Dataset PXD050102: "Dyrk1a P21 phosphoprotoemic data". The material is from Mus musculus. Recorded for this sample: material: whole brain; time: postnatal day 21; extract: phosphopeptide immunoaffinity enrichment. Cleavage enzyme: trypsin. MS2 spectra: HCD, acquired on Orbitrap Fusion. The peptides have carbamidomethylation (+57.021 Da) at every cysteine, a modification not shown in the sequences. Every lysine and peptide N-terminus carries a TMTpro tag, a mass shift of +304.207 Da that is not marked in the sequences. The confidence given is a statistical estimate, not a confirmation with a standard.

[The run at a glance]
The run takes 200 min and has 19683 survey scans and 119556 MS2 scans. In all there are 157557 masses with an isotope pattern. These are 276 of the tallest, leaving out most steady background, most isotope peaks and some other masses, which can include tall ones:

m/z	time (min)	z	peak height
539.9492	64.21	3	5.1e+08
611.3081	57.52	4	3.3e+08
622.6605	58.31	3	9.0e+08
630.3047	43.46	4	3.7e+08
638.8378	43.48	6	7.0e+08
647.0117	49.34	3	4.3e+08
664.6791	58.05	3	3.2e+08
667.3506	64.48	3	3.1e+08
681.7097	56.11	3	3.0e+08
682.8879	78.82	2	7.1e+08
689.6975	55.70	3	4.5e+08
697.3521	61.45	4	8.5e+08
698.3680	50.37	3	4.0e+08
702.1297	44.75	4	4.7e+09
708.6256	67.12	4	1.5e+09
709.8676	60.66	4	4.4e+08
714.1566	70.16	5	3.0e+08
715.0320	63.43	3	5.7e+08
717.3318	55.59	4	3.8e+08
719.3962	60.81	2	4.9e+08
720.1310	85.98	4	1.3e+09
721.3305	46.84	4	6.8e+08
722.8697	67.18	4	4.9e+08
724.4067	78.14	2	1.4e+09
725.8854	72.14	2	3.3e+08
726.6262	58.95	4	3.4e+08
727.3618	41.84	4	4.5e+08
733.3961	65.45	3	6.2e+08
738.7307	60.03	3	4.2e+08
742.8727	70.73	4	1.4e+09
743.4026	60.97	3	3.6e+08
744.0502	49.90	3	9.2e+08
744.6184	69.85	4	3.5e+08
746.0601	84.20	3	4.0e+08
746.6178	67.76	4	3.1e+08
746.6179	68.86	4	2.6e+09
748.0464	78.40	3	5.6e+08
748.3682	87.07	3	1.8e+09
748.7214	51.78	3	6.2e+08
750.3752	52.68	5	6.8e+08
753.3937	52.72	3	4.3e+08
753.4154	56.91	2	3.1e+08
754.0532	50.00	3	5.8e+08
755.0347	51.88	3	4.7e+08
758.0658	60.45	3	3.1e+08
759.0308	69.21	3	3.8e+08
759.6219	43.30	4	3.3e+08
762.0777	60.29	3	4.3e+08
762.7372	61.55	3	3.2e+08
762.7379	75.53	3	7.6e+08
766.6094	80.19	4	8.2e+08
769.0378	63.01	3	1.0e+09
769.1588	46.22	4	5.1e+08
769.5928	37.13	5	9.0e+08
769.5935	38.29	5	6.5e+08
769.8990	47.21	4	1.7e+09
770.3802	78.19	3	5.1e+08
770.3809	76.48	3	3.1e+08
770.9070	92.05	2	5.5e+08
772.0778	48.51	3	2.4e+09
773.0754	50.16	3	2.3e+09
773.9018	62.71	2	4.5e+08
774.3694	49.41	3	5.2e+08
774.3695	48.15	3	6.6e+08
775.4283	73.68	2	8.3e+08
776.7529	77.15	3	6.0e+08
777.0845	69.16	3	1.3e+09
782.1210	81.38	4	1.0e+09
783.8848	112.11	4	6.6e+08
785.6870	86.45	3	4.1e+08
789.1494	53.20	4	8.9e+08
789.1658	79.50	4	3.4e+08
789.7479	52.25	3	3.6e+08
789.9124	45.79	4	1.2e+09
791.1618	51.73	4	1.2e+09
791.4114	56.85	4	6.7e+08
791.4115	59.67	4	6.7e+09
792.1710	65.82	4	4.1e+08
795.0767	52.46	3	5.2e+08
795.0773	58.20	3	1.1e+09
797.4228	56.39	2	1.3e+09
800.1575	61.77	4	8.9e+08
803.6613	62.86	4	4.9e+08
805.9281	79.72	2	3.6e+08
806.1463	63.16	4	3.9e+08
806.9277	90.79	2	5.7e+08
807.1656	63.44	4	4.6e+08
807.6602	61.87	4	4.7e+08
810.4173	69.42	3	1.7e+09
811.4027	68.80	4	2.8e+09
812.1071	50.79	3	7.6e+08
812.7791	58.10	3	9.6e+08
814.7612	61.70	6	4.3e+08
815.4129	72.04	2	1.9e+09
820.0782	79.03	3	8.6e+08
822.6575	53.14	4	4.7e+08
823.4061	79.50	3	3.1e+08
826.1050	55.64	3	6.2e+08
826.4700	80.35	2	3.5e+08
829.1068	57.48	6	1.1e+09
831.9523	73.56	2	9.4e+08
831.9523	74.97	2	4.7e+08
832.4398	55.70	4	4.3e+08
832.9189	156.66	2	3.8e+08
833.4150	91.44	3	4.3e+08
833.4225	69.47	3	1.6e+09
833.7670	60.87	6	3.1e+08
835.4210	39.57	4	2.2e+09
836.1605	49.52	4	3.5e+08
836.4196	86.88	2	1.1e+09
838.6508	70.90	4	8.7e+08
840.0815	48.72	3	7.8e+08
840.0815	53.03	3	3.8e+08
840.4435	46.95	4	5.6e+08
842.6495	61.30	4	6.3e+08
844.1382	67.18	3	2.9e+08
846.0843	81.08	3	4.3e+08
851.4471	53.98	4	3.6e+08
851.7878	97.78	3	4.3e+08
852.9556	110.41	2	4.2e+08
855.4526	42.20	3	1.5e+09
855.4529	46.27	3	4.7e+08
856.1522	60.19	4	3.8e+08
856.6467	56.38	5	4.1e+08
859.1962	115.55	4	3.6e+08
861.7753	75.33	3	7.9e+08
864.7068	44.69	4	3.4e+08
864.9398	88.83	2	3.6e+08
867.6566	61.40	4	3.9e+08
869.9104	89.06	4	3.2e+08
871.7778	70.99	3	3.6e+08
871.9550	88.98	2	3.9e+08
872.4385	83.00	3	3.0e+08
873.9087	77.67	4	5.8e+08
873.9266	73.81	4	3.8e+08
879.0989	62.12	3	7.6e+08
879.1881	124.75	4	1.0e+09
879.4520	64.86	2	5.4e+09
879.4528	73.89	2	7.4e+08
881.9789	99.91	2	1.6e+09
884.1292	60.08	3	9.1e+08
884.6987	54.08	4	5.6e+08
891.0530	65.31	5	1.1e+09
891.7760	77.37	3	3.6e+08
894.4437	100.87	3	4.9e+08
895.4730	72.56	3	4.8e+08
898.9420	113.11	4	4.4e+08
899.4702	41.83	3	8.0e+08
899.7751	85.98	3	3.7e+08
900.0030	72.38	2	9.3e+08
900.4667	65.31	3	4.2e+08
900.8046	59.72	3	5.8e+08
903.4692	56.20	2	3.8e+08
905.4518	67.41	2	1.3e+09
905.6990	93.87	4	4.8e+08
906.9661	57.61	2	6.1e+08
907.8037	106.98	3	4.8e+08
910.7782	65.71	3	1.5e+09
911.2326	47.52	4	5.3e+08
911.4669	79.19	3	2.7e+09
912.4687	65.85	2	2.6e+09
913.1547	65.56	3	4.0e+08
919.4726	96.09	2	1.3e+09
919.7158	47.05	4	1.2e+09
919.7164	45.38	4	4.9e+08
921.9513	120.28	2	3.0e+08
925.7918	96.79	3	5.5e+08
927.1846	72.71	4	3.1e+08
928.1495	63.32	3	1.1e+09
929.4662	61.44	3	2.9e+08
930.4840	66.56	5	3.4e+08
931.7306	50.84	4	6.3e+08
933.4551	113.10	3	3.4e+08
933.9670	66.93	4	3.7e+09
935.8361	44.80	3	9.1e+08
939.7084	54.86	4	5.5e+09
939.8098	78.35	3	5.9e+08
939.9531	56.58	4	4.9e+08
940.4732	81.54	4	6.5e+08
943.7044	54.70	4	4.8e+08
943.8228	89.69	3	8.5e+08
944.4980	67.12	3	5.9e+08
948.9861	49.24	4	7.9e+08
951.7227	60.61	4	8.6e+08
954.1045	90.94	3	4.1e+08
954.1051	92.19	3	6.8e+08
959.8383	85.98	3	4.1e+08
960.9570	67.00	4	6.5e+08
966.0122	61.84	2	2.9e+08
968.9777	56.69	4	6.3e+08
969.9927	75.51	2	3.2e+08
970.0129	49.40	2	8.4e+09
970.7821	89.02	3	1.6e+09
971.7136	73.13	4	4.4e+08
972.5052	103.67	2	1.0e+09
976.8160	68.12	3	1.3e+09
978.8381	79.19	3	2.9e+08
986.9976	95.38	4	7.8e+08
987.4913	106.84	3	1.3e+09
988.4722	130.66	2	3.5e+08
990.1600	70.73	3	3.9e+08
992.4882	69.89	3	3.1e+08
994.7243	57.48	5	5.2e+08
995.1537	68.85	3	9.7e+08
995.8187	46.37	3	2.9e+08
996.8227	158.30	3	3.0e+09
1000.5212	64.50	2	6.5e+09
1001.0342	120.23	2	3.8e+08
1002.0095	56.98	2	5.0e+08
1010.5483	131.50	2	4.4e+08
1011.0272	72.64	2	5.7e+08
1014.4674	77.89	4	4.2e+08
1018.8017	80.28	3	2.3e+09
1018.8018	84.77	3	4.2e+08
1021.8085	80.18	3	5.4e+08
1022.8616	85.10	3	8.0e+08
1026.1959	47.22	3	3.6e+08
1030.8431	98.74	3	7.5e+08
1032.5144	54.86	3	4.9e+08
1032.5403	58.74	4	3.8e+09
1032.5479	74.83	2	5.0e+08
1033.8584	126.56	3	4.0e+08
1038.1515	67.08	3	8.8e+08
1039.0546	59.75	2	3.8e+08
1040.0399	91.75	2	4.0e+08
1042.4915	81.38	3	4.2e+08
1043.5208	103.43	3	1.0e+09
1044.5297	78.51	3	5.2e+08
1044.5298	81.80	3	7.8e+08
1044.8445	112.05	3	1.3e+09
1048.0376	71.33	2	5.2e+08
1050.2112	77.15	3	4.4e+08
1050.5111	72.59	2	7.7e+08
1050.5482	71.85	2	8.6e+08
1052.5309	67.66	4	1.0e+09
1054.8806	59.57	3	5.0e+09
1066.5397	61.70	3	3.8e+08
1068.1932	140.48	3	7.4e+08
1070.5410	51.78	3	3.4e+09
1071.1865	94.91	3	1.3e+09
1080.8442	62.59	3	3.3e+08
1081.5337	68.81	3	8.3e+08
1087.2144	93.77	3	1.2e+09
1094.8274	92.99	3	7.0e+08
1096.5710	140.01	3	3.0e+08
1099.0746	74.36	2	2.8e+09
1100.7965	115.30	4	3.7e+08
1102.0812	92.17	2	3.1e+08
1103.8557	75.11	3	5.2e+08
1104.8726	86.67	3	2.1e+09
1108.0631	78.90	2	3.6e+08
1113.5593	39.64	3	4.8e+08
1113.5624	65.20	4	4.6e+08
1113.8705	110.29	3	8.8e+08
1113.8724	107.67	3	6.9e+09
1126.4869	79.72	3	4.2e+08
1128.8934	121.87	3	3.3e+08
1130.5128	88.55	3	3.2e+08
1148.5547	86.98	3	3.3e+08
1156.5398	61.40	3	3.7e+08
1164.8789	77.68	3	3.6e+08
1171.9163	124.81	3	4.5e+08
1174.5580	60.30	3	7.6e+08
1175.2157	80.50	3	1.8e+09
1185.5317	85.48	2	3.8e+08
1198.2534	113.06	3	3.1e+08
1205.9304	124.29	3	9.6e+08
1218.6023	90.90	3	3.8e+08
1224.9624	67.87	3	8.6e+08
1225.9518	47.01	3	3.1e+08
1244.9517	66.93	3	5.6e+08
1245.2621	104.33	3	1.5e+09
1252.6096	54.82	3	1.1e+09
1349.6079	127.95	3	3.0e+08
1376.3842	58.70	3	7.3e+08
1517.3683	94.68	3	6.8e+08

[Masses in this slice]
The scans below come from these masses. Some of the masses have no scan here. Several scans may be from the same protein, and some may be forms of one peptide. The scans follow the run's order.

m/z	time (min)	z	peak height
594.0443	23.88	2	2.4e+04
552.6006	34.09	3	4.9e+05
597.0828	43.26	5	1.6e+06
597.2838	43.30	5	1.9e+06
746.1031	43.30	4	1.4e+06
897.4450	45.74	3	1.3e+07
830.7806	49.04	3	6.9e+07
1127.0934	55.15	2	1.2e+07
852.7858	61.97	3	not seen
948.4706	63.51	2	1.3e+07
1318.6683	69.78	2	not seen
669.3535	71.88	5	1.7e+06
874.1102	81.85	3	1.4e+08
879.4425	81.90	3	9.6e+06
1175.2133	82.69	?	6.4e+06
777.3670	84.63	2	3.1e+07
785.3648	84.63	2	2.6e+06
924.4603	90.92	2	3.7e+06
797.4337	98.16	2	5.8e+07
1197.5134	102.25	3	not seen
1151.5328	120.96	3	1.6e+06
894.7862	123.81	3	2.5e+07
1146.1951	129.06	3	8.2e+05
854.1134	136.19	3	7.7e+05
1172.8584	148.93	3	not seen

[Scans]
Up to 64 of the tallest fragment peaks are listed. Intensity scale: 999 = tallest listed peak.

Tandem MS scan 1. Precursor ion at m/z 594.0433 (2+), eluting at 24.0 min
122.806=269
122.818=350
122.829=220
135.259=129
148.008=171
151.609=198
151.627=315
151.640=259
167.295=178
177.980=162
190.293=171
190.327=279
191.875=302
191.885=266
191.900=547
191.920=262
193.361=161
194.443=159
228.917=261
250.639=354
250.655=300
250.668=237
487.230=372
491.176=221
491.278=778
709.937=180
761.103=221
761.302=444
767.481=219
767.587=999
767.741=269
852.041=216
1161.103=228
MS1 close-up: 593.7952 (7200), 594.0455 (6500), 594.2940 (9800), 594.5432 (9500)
Potential peptides: unidentified

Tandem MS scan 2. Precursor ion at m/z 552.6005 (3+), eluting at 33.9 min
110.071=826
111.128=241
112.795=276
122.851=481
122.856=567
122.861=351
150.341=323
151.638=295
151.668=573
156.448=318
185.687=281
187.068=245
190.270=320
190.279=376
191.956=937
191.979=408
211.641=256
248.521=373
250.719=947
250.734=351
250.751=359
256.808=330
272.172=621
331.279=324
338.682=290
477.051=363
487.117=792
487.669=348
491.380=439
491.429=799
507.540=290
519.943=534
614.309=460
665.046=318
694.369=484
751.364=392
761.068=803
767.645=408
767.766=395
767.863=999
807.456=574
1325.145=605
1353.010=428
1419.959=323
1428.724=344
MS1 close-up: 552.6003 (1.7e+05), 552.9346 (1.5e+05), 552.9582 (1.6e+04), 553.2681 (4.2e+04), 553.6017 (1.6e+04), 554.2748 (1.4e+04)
Potential peptides:
1. SSQSLHCLS[Phospho]PR - 60%
From: Copine-6 (Cpne6, Q9Z140), if the peptide is right
Explained peaks: immonium H (110.071), y2 (272.172), prec-H3PO4+++ (519.943), y5-H3PO4 (614.309), b4 (694.369), y6-H3PO4 (751.364), b5 (807.456)

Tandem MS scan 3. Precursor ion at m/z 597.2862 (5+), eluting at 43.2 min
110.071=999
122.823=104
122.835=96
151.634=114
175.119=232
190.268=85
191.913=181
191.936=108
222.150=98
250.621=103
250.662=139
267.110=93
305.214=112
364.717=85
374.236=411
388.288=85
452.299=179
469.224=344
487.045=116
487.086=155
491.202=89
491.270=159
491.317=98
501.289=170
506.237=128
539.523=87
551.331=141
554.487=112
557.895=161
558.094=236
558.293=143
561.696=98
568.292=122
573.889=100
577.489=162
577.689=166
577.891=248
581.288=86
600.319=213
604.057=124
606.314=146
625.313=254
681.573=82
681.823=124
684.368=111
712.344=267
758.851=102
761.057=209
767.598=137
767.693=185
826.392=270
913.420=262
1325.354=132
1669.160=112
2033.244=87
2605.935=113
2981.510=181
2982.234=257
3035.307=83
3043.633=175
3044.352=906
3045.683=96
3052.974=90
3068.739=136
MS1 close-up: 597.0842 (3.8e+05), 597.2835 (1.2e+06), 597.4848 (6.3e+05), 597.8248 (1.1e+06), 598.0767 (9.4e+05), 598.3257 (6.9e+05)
Potential peptides:
1. S[Phospho]PKES[Phospho]PAHEVTHSNSGVYMR at M+1 - 99%
From: Equilibrative nucleoside transporter 4 (Slc29a4, Q8R139)
Explained peaks: immonium H (110.071), y1 (175.119), intact tag (305.214), b3-H3PO4++ (452.299), y3 (469.224), b3++ (501.289), y13+++ (506.237), y4 (568.292), prec-H3PO4^5 (577.489), prec-H3PO4^5 isotope (577.689), prec-H3PO4^5 2nd isotope (577.891), b5-H3PO4++ (600.319), y5 (625.313), b7-H3PO4++ (684.368), y6 (712.344), y13++ (758.851), y7 (826.392), y8 (913.420)

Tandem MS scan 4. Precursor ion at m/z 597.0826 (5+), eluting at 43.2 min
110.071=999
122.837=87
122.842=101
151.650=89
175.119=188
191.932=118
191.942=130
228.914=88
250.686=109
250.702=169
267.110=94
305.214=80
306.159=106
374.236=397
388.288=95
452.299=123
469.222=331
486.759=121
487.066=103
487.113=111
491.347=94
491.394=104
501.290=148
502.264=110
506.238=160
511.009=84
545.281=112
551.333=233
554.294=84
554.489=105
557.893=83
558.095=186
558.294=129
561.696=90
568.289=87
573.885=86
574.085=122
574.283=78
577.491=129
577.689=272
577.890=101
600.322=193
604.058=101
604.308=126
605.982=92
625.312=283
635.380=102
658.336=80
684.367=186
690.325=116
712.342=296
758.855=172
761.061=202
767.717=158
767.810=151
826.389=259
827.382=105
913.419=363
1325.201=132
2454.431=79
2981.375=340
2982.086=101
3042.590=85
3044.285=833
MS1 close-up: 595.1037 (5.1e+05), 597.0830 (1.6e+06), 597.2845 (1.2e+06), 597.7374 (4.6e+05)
Potential peptides:
1. S[Phospho]PKES[Phospho]PAHEVTHSNSGVYMR - 99%
From: Equilibrative nucleoside transporter 4 (Slc29a4, Q8R139)
Explained peaks: immonium H (110.071), y1 (175.119), intact tag (305.214), y2 (306.159), b3-H3PO4++ (452.299), y3 (469.222), b3++ (501.290), y13+++ (506.238), y4 (568.289), prec-H3PO4^5 (577.491), prec-H3PO4^5 isotope (577.689), prec-H3PO4^5 2nd isotope (577.890), b5-H3PO4++ (600.322), y5 (625.312), b7-H3PO4++ (684.367), y12++ (690.325), y6 (712.342), y13++ (758.855), y7 (826.389), y8 (913.419), prec (2981.375)

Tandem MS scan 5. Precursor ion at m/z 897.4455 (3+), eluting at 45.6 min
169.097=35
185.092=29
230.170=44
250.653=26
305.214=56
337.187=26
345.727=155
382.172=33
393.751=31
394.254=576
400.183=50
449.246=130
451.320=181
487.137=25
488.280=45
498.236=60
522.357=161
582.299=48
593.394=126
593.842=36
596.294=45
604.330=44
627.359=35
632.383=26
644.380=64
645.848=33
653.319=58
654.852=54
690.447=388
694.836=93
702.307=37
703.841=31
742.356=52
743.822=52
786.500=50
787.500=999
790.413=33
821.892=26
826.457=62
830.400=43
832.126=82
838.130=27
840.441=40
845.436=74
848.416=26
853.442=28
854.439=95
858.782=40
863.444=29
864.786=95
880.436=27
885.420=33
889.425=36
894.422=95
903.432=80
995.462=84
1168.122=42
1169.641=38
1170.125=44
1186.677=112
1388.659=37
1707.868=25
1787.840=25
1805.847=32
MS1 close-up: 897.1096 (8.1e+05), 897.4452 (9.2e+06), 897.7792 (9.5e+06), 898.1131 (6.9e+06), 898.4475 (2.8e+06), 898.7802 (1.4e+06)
Potential peptides:
1. NS[Phospho]RPSS[Phospho]PVNTPSSQPPAAK - 80%
2. NS[Phospho]RPS[Phospho]SPVNTPSSQPPAAK - 20%
Positional isomers that this scan does not fully resolve.
From: Protein enabled homolog (Enah, Q03173)
Explained peaks, assuming the first: int. PA (169.097), int. PS (185.092), intact tag (305.214), int. PPAA (337.187), y4++ (345.727), y5++ (394.254), int. NTPS (400.183), y1 (451.320), b2-H3PO4 (488.280), b6-H3PO4++ (498.236), y2 (522.357), y3 (593.394), y9++ (593.842), b8-H3PO4++ (596.294), b3-H3PO4 (644.380), b9-H3PO4++ (653.319), y4 (690.447), b9++ (702.307), b10-H3PO4++ (703.841), b3 (742.356), b10-H2O++ (743.822), y5 (787.500), prec-H3PO4+++ (864.786), b14-H3PO4++ (903.432), b6-H3PO4 (995.462), y9-NH3 (1169.641), y9 (1186.677), b14-H3PO4 (1805.847)

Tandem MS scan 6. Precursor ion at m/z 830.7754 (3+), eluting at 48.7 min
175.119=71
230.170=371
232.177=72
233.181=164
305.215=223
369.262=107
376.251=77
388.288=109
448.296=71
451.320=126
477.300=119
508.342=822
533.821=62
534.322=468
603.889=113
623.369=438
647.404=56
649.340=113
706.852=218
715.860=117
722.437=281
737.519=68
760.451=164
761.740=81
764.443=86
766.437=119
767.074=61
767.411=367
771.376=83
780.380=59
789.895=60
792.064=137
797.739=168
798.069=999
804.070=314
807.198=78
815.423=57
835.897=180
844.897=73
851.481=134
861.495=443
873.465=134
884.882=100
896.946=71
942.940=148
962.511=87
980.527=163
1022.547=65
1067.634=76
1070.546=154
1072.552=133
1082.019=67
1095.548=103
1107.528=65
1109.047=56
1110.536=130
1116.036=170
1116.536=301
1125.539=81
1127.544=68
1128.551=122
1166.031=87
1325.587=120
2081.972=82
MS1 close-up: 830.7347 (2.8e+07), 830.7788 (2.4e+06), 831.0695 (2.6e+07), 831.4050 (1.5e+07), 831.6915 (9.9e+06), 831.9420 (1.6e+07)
Potential peptides:
1. ATPTES[Phospho]PEKPPPPAVQR - 70%
2. ATPT[Phospho]ESPEKPPPPAVQR - 15%
Positional isomers that this scan does not fully resolve.
From: Uncharacterized protein C1orf198 homolog (Q8C3W1)
Explained peaks, assuming the first: y1 (175.119), intact tag (305.215), b1 (376.251), b2 (477.300), y9++ (647.404), y11++ (760.451), y7 (764.443), b9-H3PO4++ (766.437), b9++ (815.423), y8 (861.495), b6-H3PO4 (873.465)

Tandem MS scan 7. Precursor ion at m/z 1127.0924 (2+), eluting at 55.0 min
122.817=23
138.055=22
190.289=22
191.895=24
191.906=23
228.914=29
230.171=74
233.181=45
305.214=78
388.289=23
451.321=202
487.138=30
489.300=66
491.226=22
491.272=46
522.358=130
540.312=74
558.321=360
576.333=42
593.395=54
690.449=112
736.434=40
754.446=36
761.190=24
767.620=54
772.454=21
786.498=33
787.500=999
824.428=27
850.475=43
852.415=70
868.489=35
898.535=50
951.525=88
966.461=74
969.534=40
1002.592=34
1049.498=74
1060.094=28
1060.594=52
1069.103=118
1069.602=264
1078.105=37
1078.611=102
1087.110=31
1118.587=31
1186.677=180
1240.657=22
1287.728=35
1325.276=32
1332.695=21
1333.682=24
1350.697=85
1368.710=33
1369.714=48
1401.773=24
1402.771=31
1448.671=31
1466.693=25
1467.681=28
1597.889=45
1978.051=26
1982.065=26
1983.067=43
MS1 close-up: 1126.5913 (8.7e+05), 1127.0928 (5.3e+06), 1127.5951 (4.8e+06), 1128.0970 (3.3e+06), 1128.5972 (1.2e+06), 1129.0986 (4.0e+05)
Potential peptides:
1. PSS[Phospho]PVNTPSSQPPAAK - 99%
From: Protein enabled homolog (Enah, Q03173)
Explained peaks: intact tag (305.214), y1 (451.321), b2 (489.300), y2 (522.358), b3-H3PO4 (558.321), y3 (593.395), y4 (690.449), b5-H3PO4 (754.446), y5 (787.500), a5 (824.428), b5 (852.415), b6-H3PO4 (868.489), y6-NH3 (898.535), b6 (966.461), b7-H3PO4 (969.534), y7 (1002.592), b7-H2O (1049.498), prec-H3PO4++ (1078.105), prec-NH3++ (1118.587), y9 (1186.677), b10-H3PO4 (1240.657), y10 (1287.728), b11-H3PO4 (1368.710), b11-H3PO4 isotope (1369.714), y11 (1401.773), y11 isotope (1402.771), b11-H2O (1448.671), b11 (1466.693), y13 (1597.889)

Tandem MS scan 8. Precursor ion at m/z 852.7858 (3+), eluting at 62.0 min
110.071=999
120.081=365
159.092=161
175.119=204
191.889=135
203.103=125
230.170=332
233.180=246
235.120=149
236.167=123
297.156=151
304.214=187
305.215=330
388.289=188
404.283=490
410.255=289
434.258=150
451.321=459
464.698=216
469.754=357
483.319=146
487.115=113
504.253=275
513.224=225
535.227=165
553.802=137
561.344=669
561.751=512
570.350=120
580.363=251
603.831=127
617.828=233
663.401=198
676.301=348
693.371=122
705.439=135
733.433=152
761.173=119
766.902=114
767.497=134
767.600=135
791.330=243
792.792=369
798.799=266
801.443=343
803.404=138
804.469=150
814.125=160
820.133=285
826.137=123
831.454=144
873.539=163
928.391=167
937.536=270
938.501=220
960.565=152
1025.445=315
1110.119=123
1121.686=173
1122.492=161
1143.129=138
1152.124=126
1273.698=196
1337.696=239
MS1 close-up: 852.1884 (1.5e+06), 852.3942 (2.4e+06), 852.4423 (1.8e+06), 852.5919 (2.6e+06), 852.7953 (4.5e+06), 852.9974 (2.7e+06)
Potential peptides:
1. EVKSS[Phospho]PSESPLM[Oxidation]EK - 80%
2. EVKS[Phospho]SPSESPLM[Oxidation]EK - 15%
Positional isomers that this scan does not fully resolve.
From: Sodium-dependent phosphate transporter 1 (Slc20a1, Q61609)
Explained peaks, assuming the first: intact tag (305.215), b1 (434.258), y1 (451.321), b3++ (483.319), b5-H3PO4++ (561.344), y2 (580.363), y3-CH4SO (663.401), b7-H2O++ (693.371), b8++ (766.902), prec-H3PO4+++ (820.133), prec-CH4SO+++ (831.454), y5-CH4SO (873.539), y5 (937.536), y6-CH4SO (960.565), b5-H3PO4 (1121.686), y9-CH4SO (1273.698), y9 (1337.696)

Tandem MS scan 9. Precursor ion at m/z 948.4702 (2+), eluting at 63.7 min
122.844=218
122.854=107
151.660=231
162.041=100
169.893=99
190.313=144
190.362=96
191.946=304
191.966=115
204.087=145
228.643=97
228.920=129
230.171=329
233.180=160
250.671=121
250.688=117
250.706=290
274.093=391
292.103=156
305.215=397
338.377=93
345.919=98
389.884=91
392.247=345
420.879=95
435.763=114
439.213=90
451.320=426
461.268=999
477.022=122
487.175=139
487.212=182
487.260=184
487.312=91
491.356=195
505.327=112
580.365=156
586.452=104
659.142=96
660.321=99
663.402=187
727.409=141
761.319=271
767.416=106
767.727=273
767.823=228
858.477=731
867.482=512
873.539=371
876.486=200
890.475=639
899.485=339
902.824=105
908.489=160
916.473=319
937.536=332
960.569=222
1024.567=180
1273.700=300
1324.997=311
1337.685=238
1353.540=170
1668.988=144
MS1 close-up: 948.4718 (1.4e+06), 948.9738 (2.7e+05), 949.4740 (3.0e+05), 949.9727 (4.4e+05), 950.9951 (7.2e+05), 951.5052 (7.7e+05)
Potential peptides:
1. SS[Phospho]PSESPLM[Oxidation]EK - 98%
From: Sodium-dependent phosphate transporter 1 (Slc20a1, Q61609)
Explained peaks: intact tag (305.215), b1 (392.247), y1 (451.320), b2-H3PO4 (461.268), y2 (580.365), y3-CH4SO (663.402), y5-CH4SO (873.539), prec-H3PO4++ (899.485), prec-CH4SO++ (916.473), y5 (937.536), y6-CH4SO (960.569), y6 (1024.567), y9-CH4SO (1273.700), y9 (1337.685)

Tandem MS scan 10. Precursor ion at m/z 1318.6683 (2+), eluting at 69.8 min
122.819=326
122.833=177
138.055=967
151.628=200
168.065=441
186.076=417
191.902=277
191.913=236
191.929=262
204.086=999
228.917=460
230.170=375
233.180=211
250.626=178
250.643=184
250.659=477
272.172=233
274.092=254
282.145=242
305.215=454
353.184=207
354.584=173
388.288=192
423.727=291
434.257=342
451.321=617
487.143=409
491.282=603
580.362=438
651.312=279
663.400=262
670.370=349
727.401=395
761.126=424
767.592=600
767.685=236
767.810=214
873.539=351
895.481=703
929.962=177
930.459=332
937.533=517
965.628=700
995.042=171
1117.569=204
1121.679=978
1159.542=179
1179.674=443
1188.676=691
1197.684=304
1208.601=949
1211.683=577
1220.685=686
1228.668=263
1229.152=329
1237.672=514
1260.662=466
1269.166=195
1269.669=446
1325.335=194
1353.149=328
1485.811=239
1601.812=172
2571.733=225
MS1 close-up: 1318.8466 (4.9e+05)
Relative to scan 9, the neutral mass is about 740.40 Da heavier. The peaks in common include that scan's y1, y2 and y5.
Potential peptides:
1. EVKSS[Phospho]PSES[Phospho]PLM[Oxidation]EK - 65%
2. EVKSSPS[Phospho]ES[Phospho]PLM[Oxidation]EK - 20%
3. EVKS[Phospho]SPSES[Phospho]PLM[Oxidation]EK - 10%
4. EVKSS[Phospho]PS[Phospho]ESPLM[Oxidation]EK - 5%
Positional isomers that this scan does not fully resolve.
From: Sodium-dependent phosphate transporter 1 (Slc20a1, Q61609)
Explained peaks, assuming the first: intact tag (305.215), b1 (434.257), y1 (451.321), y2 (580.362), y3-CH4SO (663.400), y3 (727.401), y5-CH4SO (873.539), y5 (937.533), b3 (965.628), b5-H3PO4 (1121.679), prec-H3PO4++ (1269.669), b9-H3PO4 (1601.812)

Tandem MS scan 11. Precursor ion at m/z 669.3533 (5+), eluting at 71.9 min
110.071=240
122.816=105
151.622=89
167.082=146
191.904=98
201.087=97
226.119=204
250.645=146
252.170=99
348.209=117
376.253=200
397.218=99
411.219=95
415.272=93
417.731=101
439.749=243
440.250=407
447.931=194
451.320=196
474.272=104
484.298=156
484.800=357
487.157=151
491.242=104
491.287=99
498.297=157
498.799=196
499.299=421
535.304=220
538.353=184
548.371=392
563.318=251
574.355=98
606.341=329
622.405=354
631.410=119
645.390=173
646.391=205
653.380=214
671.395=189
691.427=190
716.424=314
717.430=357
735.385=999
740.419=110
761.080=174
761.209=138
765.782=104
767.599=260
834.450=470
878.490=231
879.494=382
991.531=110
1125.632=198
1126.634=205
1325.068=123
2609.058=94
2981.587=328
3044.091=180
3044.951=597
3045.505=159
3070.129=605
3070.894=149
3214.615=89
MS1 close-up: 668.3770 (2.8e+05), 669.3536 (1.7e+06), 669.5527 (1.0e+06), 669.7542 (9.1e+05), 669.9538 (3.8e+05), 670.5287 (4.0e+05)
Potential peptides:
1. TEAEVLAENHVLHSS[Phospho]PPKS[Phospho]PK - 75%
2. TEAEVLAENHVLHS[Phospho]SPPKS[Phospho]PK - 15%
Positional isomers that this scan does not fully resolve.
From: FMR1-interacting protein NUFIP1 (Nufip1, Q9QXX8)
Explained peaks, assuming the first: immonium H (110.071), y6+++ (447.931), y1 (451.320), b2 (535.304), y2 (548.371), b3 (606.341), y6-H3PO4++ (622.405), y6++ (671.395), b4 (735.385), b5 (834.450)

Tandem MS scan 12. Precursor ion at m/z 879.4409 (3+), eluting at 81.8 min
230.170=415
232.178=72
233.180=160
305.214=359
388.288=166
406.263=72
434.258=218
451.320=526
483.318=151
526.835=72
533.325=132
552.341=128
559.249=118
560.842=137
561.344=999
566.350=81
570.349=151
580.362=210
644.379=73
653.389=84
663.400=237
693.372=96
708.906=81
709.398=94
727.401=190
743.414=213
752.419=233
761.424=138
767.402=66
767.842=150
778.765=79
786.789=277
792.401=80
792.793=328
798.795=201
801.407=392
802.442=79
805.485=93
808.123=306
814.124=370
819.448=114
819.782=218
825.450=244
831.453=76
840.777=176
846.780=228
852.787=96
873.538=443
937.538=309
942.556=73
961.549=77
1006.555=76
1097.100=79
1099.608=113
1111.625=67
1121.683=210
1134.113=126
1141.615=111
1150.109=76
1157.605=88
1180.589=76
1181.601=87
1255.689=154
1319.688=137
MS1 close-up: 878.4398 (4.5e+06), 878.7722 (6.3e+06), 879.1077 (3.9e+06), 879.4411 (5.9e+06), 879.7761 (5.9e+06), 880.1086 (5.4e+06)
Compared with scan 9, the neutral mass is about 740.38 Da heavier. Shared peaks include scan 9's y1, y2 and y5.
Potential peptides:
1. EVKSS[Phospho]PSES[Phospho]PLM[Oxidation]EK - 90%
2. EVKSS[Phospho]PS[Phospho]ESPLM[Oxidation]EK - 5%
Positional isomers that this scan does not fully resolve.
From: Sodium-dependent phosphate transporter 1 (Slc20a1, Q61609)
Explained peaks, assuming the first: intact tag (305.214), a1 (406.263), b1 (434.258), y1 (451.320), b3++ (483.318), b4++ (526.835), b2 (533.325), b5-H3PO4++ (561.344), y2 (580.362), b7-H3PO4++ (653.389), y3-CH4SO (663.400), b7-H2O++ (693.372), y3-H2O (709.398), y3 (727.401), b9-H3PO4++ (801.407), prec-H3PO4+++ (846.780), y5-CH4SO (873.538), y5 (937.538), y6-H3PO4 (1006.555), b5-H3PO4 (1121.683), y9-H3PO4 (1319.688)

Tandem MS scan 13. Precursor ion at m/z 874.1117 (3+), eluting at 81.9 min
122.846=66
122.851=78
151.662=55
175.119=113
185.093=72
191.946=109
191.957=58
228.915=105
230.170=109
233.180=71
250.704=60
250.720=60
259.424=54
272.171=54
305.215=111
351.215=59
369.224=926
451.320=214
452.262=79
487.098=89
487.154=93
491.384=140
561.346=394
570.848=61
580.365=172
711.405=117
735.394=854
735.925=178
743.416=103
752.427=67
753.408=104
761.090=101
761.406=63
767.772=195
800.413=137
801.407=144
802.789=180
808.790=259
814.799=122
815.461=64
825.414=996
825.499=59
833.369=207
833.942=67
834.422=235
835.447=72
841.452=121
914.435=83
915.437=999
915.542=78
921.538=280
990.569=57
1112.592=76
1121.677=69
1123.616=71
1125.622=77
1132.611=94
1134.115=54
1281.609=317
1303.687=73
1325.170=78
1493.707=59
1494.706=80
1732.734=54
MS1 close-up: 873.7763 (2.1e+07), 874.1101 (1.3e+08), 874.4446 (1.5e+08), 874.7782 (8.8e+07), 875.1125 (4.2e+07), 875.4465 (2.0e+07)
Against scan 12, the neutral mass is about 15.99 Da lighter. Shared peaks include scan 12's y1 and y2. Shifted by that mass: scan 12's y3 to 711.405, y5 to 921.538.
Potential peptides:
1. EVKSS[Phospho]PSES[Phospho]PLMEK - 70%
2. EVKS[Phospho]SPSES[Phospho]PLMEK - 10%
3. EVKSS[Phospho]PS[Phospho]ESPLMEK - 5%
Positional isomers that this scan does not fully resolve.
From: Sodium-dependent phosphate transporter 1 (Slc20a1, Q61609)
Explained peaks, assuming the first: intact tag (305.215), y1 (451.320), y5-H2O++ (452.262), b5-H3PO4++ (561.346), y2 (580.365), y3 (711.405), b9-H3PO4++ (801.407), prec-H3PO4+++ (841.452), y5 (921.538), y6-H3PO4 (990.569), b5-H3PO4 (1121.677), y9-H3PO4 (1303.687)

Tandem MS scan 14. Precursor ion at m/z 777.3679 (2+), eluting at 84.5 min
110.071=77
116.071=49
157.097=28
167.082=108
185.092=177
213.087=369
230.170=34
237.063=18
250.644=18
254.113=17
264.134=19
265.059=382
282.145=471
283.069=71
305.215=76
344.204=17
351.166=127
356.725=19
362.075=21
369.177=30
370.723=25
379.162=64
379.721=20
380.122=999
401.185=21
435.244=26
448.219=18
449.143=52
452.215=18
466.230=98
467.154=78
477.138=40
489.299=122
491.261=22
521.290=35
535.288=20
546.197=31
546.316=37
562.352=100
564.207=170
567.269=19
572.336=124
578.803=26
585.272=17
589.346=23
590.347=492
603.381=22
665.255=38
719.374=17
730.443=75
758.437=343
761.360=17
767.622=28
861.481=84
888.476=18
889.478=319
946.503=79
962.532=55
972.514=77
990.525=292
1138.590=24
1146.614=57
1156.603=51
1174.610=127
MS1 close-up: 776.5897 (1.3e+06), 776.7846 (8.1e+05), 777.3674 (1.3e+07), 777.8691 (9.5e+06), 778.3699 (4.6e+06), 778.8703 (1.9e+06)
Potential peptides:
1. PSTPAMTPSPS[Phospho]P - 99%
From: Copine-6 (Cpne6, Q9Z140)
Explained peaks: y1 (116.071), y2-H3PO4 (185.092), y2-H2O (265.059), y3-H3PO4 (282.145), y2 (283.069), intact tag (305.215), y4-H3PO4 (369.177), y3 (380.122), int. TPAM (401.185), y4-H2O (449.143), y5-H3PO4 (466.230), y4 (467.154), b2 (489.299), y5-H2O (546.197), a3 (562.352), y5 (564.207), b3-H2O (572.336), int. PAMTPS (585.272), b3 (590.347), y6 (665.255), a5 (730.443), b5 (758.437), a6 (861.481), b6 (889.478), a7 (962.532), b7-H2O (972.514), b7 (990.525), a9 (1146.614), b9-H2O (1156.603), b9 (1174.610)

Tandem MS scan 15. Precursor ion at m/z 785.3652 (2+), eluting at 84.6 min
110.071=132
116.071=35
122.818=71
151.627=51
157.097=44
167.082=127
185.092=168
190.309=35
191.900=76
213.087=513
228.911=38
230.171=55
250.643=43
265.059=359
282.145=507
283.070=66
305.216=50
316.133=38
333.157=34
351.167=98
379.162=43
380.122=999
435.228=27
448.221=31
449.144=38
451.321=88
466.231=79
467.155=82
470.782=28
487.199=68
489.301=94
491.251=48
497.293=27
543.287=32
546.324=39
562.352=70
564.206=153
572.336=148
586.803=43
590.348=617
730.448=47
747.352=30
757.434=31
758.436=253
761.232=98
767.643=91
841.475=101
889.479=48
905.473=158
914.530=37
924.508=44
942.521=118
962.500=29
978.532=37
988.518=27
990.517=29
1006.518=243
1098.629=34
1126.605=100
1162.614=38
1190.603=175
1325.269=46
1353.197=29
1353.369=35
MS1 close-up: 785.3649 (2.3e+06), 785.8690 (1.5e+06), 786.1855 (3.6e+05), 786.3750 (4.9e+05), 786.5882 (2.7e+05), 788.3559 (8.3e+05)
Relative to scan 14, this peptide measures about 15.99 Da heavier. Recurring here: scan 14's b2, b3, b5, y1, y2, y3, y4 and y5. Shifted by that mass: that scan's b6 to 905.473, b7 to 1006.518, b9 to 1190.603.
Potential peptides:
1. PSTPAM[Oxidation]TPSPS[Phospho]P - 99%
From: Copine-6 (Cpne6, Q9Z140)
Explained peaks: y1 (116.071), y2-H3PO4 (185.092), y2-H2O (265.059), y3-H3PO4 (282.145), y2 (283.070), intact tag (305.216), int. PAM[Oxidation] (316.133), y3 (380.122), y4-H2O (449.144), y5-H3PO4 (466.231), y4 (467.155), b2 (489.301), a3 (562.352), y5 (564.206), b3-H2O (572.336), b3 (590.348), b5 (758.436), b6-CH4SO (841.475), b6 (905.473), b7-CH4SO (942.521), a7 (978.532), b7-H2O (988.518), b7 (1006.518), b9-CH4SO (1126.605), a9 (1162.614), b9 (1190.603)

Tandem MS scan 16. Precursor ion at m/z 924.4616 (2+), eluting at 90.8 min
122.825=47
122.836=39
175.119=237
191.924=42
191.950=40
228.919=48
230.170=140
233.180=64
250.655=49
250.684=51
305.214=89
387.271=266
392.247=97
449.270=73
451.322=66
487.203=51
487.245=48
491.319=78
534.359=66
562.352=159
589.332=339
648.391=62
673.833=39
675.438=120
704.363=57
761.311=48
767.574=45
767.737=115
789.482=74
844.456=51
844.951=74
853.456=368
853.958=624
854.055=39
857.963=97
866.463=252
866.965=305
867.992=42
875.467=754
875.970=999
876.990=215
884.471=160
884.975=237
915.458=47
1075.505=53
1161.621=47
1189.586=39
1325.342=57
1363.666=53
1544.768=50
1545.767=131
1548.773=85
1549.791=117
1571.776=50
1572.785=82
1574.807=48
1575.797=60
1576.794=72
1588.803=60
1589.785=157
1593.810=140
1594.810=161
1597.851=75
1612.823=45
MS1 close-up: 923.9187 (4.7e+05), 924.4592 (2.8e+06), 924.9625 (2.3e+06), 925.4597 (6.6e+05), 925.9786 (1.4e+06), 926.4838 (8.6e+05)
Potential peptides:
1. SGLLNS[Phospho]TSDSDLVR - 50%
2. SGLLNSTS[Phospho]DSDLVR - 30%
3. SGLLNST[Phospho]SDSDLVR - 15%
Positional isomers that this scan does not fully resolve.
From: Voltage-gated inwardly rectifying potassium channel KCNH2 (Kcnh2, O35219)
Explained peaks, assuming the first: y1 (175.119), intact tag (305.214), y3 (387.271), b1 (392.247), b2 (449.270), a3 (534.359), b3 (562.352), y5 (589.332), b4 (675.438), y6 (704.363), b5 (789.482), prec-H3PO4++ (875.467), prec-H3PO4++ isotope (875.970), prec-H2O++ (915.458), y10-H3PO4 (1075.505), b9-H3PO4 (1161.621), b11-H3PO4 (1363.666)

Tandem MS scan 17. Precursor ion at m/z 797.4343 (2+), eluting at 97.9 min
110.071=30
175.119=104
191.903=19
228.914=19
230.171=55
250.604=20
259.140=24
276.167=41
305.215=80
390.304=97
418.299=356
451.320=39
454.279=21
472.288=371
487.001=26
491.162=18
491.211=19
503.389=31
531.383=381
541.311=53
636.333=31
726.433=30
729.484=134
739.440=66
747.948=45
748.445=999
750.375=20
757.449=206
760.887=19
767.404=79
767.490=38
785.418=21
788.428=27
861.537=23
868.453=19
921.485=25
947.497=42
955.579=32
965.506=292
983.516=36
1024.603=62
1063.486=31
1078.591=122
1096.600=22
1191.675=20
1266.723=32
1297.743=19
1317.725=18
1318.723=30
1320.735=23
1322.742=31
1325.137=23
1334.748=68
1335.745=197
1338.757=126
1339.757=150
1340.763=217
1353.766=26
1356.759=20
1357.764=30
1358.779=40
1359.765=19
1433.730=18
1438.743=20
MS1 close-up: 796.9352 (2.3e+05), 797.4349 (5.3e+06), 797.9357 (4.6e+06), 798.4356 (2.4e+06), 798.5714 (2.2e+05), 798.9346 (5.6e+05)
Potential peptides:
1. LLPTPES[Phospho]PVTR - 99%
From: 26S proteasome regulatory subunit 6A (Psmc3, O88685)
Explained peaks: y1 (175.119), y2-NH3 (259.140), y2 (276.167), intact tag (305.215), a1 (390.304), b1 (418.299), y4-H2O (454.279), y4 (472.288), a2 (503.389), b2 (531.383), y5-H3PO4 (541.311), b4 (729.484), prec-H3PO4++ (748.445), y7-H3PO4 (767.404), prec-H2O++ (788.428), y8-H3PO4 (868.453), b6 (955.579), y9-H3PO4 (965.506), b7-H3PO4 (1024.603), y9 (1063.486), y10-H3PO4 (1078.591)

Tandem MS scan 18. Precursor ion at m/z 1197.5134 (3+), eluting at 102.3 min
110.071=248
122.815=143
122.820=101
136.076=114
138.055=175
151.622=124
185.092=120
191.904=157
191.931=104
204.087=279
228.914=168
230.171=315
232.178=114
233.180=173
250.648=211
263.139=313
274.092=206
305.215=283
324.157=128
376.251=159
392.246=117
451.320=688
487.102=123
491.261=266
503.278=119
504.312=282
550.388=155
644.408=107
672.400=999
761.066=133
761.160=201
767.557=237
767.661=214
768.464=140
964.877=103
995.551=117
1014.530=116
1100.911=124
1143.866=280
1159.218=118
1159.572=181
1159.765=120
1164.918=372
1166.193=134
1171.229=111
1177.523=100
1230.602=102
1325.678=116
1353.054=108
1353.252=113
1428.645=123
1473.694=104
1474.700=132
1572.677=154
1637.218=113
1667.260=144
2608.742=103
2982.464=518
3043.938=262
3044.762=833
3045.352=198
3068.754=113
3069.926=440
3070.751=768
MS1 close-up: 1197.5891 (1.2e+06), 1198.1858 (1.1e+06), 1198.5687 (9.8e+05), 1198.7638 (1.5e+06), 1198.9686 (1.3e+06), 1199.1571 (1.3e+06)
Potential peptides:
1. M[Oxidation]DSYTSYCNAVSDLHS[Phospho]ESEMDMSVK - 25%
2. M[Oxidation]DS[Phospho]YTSYCNAVSDLHSESEMDMSVK - 15%
3. M[Oxidation]DSY[Phospho]TSYCNAVSDLHSESEMDMSVK - 15%
4. M[Oxidation]DSYT[Phospho]SYCNAVSDLHSESEMDMSVK - 10%
Positional isomers that this scan does not fully resolve.
From: Sodium-dependent phosphate transporter 1 (Slc20a1, Q61609), if the peptide is right
Explained peaks, assuming the first: immonium H (110.071), immonium Y (136.076), intact tag (305.215), y1 (451.320), b2-CH4SO (503.278), y2 (550.388), y4 (768.464), y6 (1014.530), y8 (1230.602)

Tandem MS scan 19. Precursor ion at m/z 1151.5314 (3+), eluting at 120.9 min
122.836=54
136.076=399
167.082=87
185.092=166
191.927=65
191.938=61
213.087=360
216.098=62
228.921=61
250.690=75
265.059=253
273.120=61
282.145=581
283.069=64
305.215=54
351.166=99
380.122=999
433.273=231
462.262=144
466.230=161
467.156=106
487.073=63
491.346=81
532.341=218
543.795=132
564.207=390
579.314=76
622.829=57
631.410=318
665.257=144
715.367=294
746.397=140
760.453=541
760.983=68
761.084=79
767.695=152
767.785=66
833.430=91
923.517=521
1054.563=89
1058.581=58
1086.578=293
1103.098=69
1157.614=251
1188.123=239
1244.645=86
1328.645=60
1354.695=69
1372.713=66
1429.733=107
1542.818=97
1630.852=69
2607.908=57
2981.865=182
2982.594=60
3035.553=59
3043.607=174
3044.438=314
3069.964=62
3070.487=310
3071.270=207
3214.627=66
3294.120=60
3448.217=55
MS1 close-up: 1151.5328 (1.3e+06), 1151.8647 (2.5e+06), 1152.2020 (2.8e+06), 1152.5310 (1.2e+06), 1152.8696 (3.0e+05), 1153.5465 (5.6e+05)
Relative to scan 15, the neutral mass is about 1882.86 Da heavier. The peaks in common include scan 15's y2, y3, y4 and y5.
Potential peptides:
1. QVVEYYASQGISPGAPRPST[Phospho]PAM[Oxidation]TPSPS[Phospho]P - 55%
2. QVVEYYASQGISPGAPRPS[Phospho]TPAM[Oxidation]TPSPS[Phospho]P - 35%
Positional isomers that this scan does not fully resolve.
From: Copine-6 (Cpne6, Q9Z140)
Explained peaks, assuming the first: immonium Y (136.076), y2-H3PO4 (185.092), int. SQ (216.098), y2-H2O (265.059), int. SQG (273.120), y3-H3PO4 (282.145), y2 (283.069), intact tag (305.215), y3 (380.122), b1 (433.273), y5-H3PO4 (466.230), y4 (467.156), b2 (532.341), y5 (564.207), b3 (631.410), y6 (665.257), b4 (760.453), b5 (923.517), b17++ (1054.563), a6 (1058.581), b6 (1086.578), b18++ (1103.098), b7 (1157.614), b20-H3PO4++ (1188.123), b8 (1244.645), b9-H2O (1354.695), b9 (1372.713), b10 (1429.733), b11 (1542.818)

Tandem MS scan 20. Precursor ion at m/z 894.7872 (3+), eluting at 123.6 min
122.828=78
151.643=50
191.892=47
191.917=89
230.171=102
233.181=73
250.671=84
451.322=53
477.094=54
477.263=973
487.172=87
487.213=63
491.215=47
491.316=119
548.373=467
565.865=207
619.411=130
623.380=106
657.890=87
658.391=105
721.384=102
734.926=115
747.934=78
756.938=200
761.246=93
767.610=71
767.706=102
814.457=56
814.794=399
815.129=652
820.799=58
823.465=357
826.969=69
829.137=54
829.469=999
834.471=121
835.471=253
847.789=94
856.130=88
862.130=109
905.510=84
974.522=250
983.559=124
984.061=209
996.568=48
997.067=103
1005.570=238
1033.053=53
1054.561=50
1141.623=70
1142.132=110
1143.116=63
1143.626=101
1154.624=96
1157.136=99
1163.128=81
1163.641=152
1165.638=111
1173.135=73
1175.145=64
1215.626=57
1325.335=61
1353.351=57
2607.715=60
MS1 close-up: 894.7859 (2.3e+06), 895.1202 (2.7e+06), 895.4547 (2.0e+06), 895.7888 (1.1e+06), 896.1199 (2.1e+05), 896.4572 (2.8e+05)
Potential peptides:
1. GDPFLAS[Phospho]PTS[Phospho]DREIIAPK - 95%
From: Voltage-gated inwardly rectifying potassium channel KCNH2 (Kcnh2, O35219)
Explained peaks: y1 (451.322), b2 (477.263), y2 (548.373), y7++ (565.865), y3 (619.411), y8++ (623.380), y9-H3PO4++ (657.890), y9-H3PO4++ isotope (658.391), b4 (721.384), y11-H3PO4++ (756.938), b5 (834.471), prec-H3PO4+++ (862.130), b6 (905.510), b7-H3PO4 (974.522), y16-H3PO4++ (1054.561)

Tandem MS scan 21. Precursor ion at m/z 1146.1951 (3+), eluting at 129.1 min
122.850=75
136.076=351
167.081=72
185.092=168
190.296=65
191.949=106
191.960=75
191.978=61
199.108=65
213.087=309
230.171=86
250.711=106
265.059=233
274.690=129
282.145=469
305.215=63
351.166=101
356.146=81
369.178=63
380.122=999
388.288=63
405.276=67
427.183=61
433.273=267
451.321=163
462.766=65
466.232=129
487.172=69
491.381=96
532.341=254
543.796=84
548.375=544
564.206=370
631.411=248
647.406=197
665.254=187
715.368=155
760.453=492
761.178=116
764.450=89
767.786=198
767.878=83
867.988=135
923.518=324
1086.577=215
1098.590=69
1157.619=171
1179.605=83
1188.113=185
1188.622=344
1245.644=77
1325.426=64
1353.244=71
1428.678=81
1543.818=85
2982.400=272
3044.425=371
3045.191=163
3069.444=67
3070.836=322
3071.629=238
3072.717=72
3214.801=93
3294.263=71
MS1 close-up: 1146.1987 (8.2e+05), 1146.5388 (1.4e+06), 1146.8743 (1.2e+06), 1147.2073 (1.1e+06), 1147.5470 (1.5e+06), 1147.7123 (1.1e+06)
Potential peptides:
1. QVVEYYASQGIS[Phospho]PGAPRPSTPAMTPSPS[Phospho]P - 50%
2. QVVEYYASQGISPGAPRPST[Phospho]PAMTPSPS[Phospho]P - 25%
3. QVVEYYASQGISPGAPRPS[Phospho]TPAMTPSPS[Phospho]P - 15%
Positional isomers that this scan does not fully resolve.
From: Copine-6 (Cpne6, Q9Z140)
Explained peaks, assuming the first: immonium Y (136.076), y2-H3PO4 (185.092), int. TP (199.108), y2-H2O (265.059), y3-H3PO4 (282.145), intact tag (305.215), y4-H3PO4 (369.178), y3 (380.122), a1 (405.276), b1 (433.273), y5-H3PO4 (466.232), b2 (532.341), y5 (564.206), b3 (631.411), y6 (665.254), b4 (760.453), b5 (923.518), b6 (1086.577), b7 (1157.619), b20-H3PO4++ (1188.113), b20-H3PO4++ isotope (1188.622), b24-NH3++ (1428.678)

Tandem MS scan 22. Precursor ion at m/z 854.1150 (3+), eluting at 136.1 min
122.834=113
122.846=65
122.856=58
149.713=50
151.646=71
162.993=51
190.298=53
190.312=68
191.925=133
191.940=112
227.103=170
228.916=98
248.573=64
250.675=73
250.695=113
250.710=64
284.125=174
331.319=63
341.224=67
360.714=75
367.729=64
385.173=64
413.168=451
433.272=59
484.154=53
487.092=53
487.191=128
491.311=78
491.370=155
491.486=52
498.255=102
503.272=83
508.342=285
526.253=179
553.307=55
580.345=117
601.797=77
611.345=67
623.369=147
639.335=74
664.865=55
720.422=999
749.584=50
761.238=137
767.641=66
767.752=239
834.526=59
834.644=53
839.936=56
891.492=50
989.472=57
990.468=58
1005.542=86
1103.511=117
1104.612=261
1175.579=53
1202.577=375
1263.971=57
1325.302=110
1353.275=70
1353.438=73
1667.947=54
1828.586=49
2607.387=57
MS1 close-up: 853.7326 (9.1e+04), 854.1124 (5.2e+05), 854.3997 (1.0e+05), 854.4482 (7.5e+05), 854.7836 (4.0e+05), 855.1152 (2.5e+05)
Potential peptides:
1. QFS[Phospho]LENVPEGELLPDGK - 99%
From: NEDD4-binding protein 1 (N4bp1, Q6A037)
Explained peaks: int. PEG (284.125), y4++ (360.714), int. PEGE (413.168), b1 (433.272), y2-NH3 (491.311), y2 (508.342), int. PEGEL (526.253), b2 (580.345), y3 (623.369), int. PEGELL (639.335), y4 (720.422), b5-H3PO4 (891.492), b5 (989.472), b5 isotope (990.468), b6-H3PO4 (1005.542), b6 (1103.511), b7 (1202.577)

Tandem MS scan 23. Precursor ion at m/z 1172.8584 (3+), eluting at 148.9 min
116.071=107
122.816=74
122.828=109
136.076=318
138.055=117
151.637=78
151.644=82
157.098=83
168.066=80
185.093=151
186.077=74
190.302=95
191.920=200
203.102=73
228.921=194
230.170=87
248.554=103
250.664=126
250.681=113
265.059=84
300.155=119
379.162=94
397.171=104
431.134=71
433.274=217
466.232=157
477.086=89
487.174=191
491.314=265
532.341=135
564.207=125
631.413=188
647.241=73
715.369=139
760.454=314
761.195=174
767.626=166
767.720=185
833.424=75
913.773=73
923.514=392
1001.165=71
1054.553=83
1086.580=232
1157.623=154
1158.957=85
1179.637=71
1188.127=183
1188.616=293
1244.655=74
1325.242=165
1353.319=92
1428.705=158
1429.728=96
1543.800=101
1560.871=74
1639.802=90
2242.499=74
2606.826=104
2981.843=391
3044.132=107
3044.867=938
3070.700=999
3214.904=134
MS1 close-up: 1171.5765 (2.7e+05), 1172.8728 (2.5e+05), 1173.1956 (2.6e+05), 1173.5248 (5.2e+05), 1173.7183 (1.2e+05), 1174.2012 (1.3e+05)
Potential peptides:
1. QVVEYYASQGISPGAPRPST[Phospho]PAMT[Phospho]PS[Phospho]PSP - 45%
2. QVVEYYASQGISPGAPRPS[Phospho]TPAMT[Phospho]PS[Phospho]PSP - 25%
3. QVVEYYASQGIS[Phospho]PGAPRPSTPAMT[Phospho]PS[Phospho]PSP - 10%
4. QVVEYYASQGISPGAPRPST[Phospho]PAMT[Phospho]PSPS[Phospho]P - 5%
Positional isomers that this scan does not fully resolve.
From: Copine-6 (Cpne6, Q9Z140)
Explained peaks, assuming the first: y1 (116.071), immonium Y (136.076), y2-H2O (185.093), y2 (203.102), y3 (300.155), b1 (433.274), y5-H3PO4 (466.232), b2 (532.341), y5 (564.207), b3 (631.413), y6-H3PO4 (647.241), b4 (760.454), b5 (923.514), b17++ (1054.553), b6 (1086.580), b7 (1157.623), b20-H3PO4++ (1188.127), b8 (1244.655), b10 (1429.728)

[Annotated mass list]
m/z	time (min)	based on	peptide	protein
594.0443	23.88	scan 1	unlabelled	-
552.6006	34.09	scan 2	SSQSLHCLS[Phospho]PR (uncertain)	Cpne6, if the peptide is right
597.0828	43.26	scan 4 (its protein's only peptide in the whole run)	S[Phospho]PKES[Phospho]PAHEVTHSNSGVYMR	Slc29a4 (rests on one peptide)
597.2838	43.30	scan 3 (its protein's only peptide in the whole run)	S[Phospho]PKES[Phospho]PAHEVTHSNSGVYMR at M+1	Slc29a4 (rests on one peptide)
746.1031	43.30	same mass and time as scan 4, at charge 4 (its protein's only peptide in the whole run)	S[Phospho]PKES[Phospho]PAHEVTHSNSGVYMR	Slc29a4 (rests on one peptide)
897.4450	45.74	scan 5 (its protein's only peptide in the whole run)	NS[Phospho]RPSS[Phospho]PVNTPSSQPPAAK (site uncertain)	Enah (rests on one peptide)
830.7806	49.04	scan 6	ATPTES[Phospho]PEKPPPPAVQR (site uncertain)	Uncharacterized protein C1orf198 homolog (Q8C3W1)
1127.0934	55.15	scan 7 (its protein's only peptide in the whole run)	PSS[Phospho]PVNTPSSQPPAAK	Enah (rests on one peptide)
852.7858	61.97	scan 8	EVKSS[Phospho]PSESPLM[Oxidation]EK (site uncertain)	Slc20a1
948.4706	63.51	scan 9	SS[Phospho]PSESPLM[Oxidation]EK	Slc20a1
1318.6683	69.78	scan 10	EVKSS[Phospho]PSES[Phospho]PLM[Oxidation]EK (site uncertain)	Slc20a1
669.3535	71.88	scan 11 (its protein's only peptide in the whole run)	TEAEVLAENHVLHSS[Phospho]PPKS[Phospho]PK (site uncertain)	Nufip1 (rests on one peptide)
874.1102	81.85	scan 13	EVKSS[Phospho]PSES[Phospho]PLMEK (site uncertain)	Slc20a1
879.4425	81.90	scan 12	EVKSS[Phospho]PSES[Phospho]PLM[Oxidation]EK (site uncertain)	Slc20a1
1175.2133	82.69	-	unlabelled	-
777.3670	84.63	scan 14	PSTPAMTPSPS[Phospho]P	Cpne6
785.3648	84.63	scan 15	PSTPAM[Oxidation]TPSPS[Phospho]P	Cpne6
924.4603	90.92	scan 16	SGLLNS[Phospho]TSDSDLVR (site uncertain)	Kcnh2
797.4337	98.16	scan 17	LLPTPES[Phospho]PVTR	Psmc3
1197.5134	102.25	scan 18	M[Oxidation]DSYTSYCNAVSDLHS[Phospho]ESEMDMSVK (only a guess)	Slc20a1, if the peptide is right
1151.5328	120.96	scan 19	QVVEYYASQGISPGAPRPST[Phospho]PAM[Oxidation]TPSPS[Phospho]P (site uncertain)	Cpne6
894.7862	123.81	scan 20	GDPFLAS[Phospho]PTS[Phospho]DREIIAPK	Kcnh2
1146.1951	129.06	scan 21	QVVEYYASQGIS[Phospho]PGAPRPSTPAMTPSPS[Phospho]P (site uncertain)	Cpne6
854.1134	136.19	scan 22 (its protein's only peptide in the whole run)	QFS[Phospho]LENVPEGELLPDGK	N4bp1 (rests on one peptide)
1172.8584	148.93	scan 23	QVVEYYASQGISPGAPRPST[Phospho]PAMT[Phospho]PS[Phospho]PSP (site uncertain)	Cpne6

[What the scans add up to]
- Scans 5 and 7: 2 peptides of Protein enabled homolog (Enah, Q03173). These scans cover residues 350-368 of its 802 residues.
- Scans 8, 9, 10, 12 and 13: 2 peptides of Sodium-dependent phosphate transporter 1 (Slc20a1, Q61609). These scans cover residues 265-278 of its 681 residues. Scan 18 may belong here too.
- Scans 14, 15, 19, 21 and 23: 2 peptides of Copine-6 (Cpne6, Q9Z140). These scans cover residues 529-557 of its 557 residues. Scan 2 may belong here too.
- Scans 16 and 20: 2 peptides of Voltage-gated inwardly rectifying potassium channel KCNH2 (Kcnh2, O35219). These scans cover residues 315-328 and 347-364 of its 1162 residues.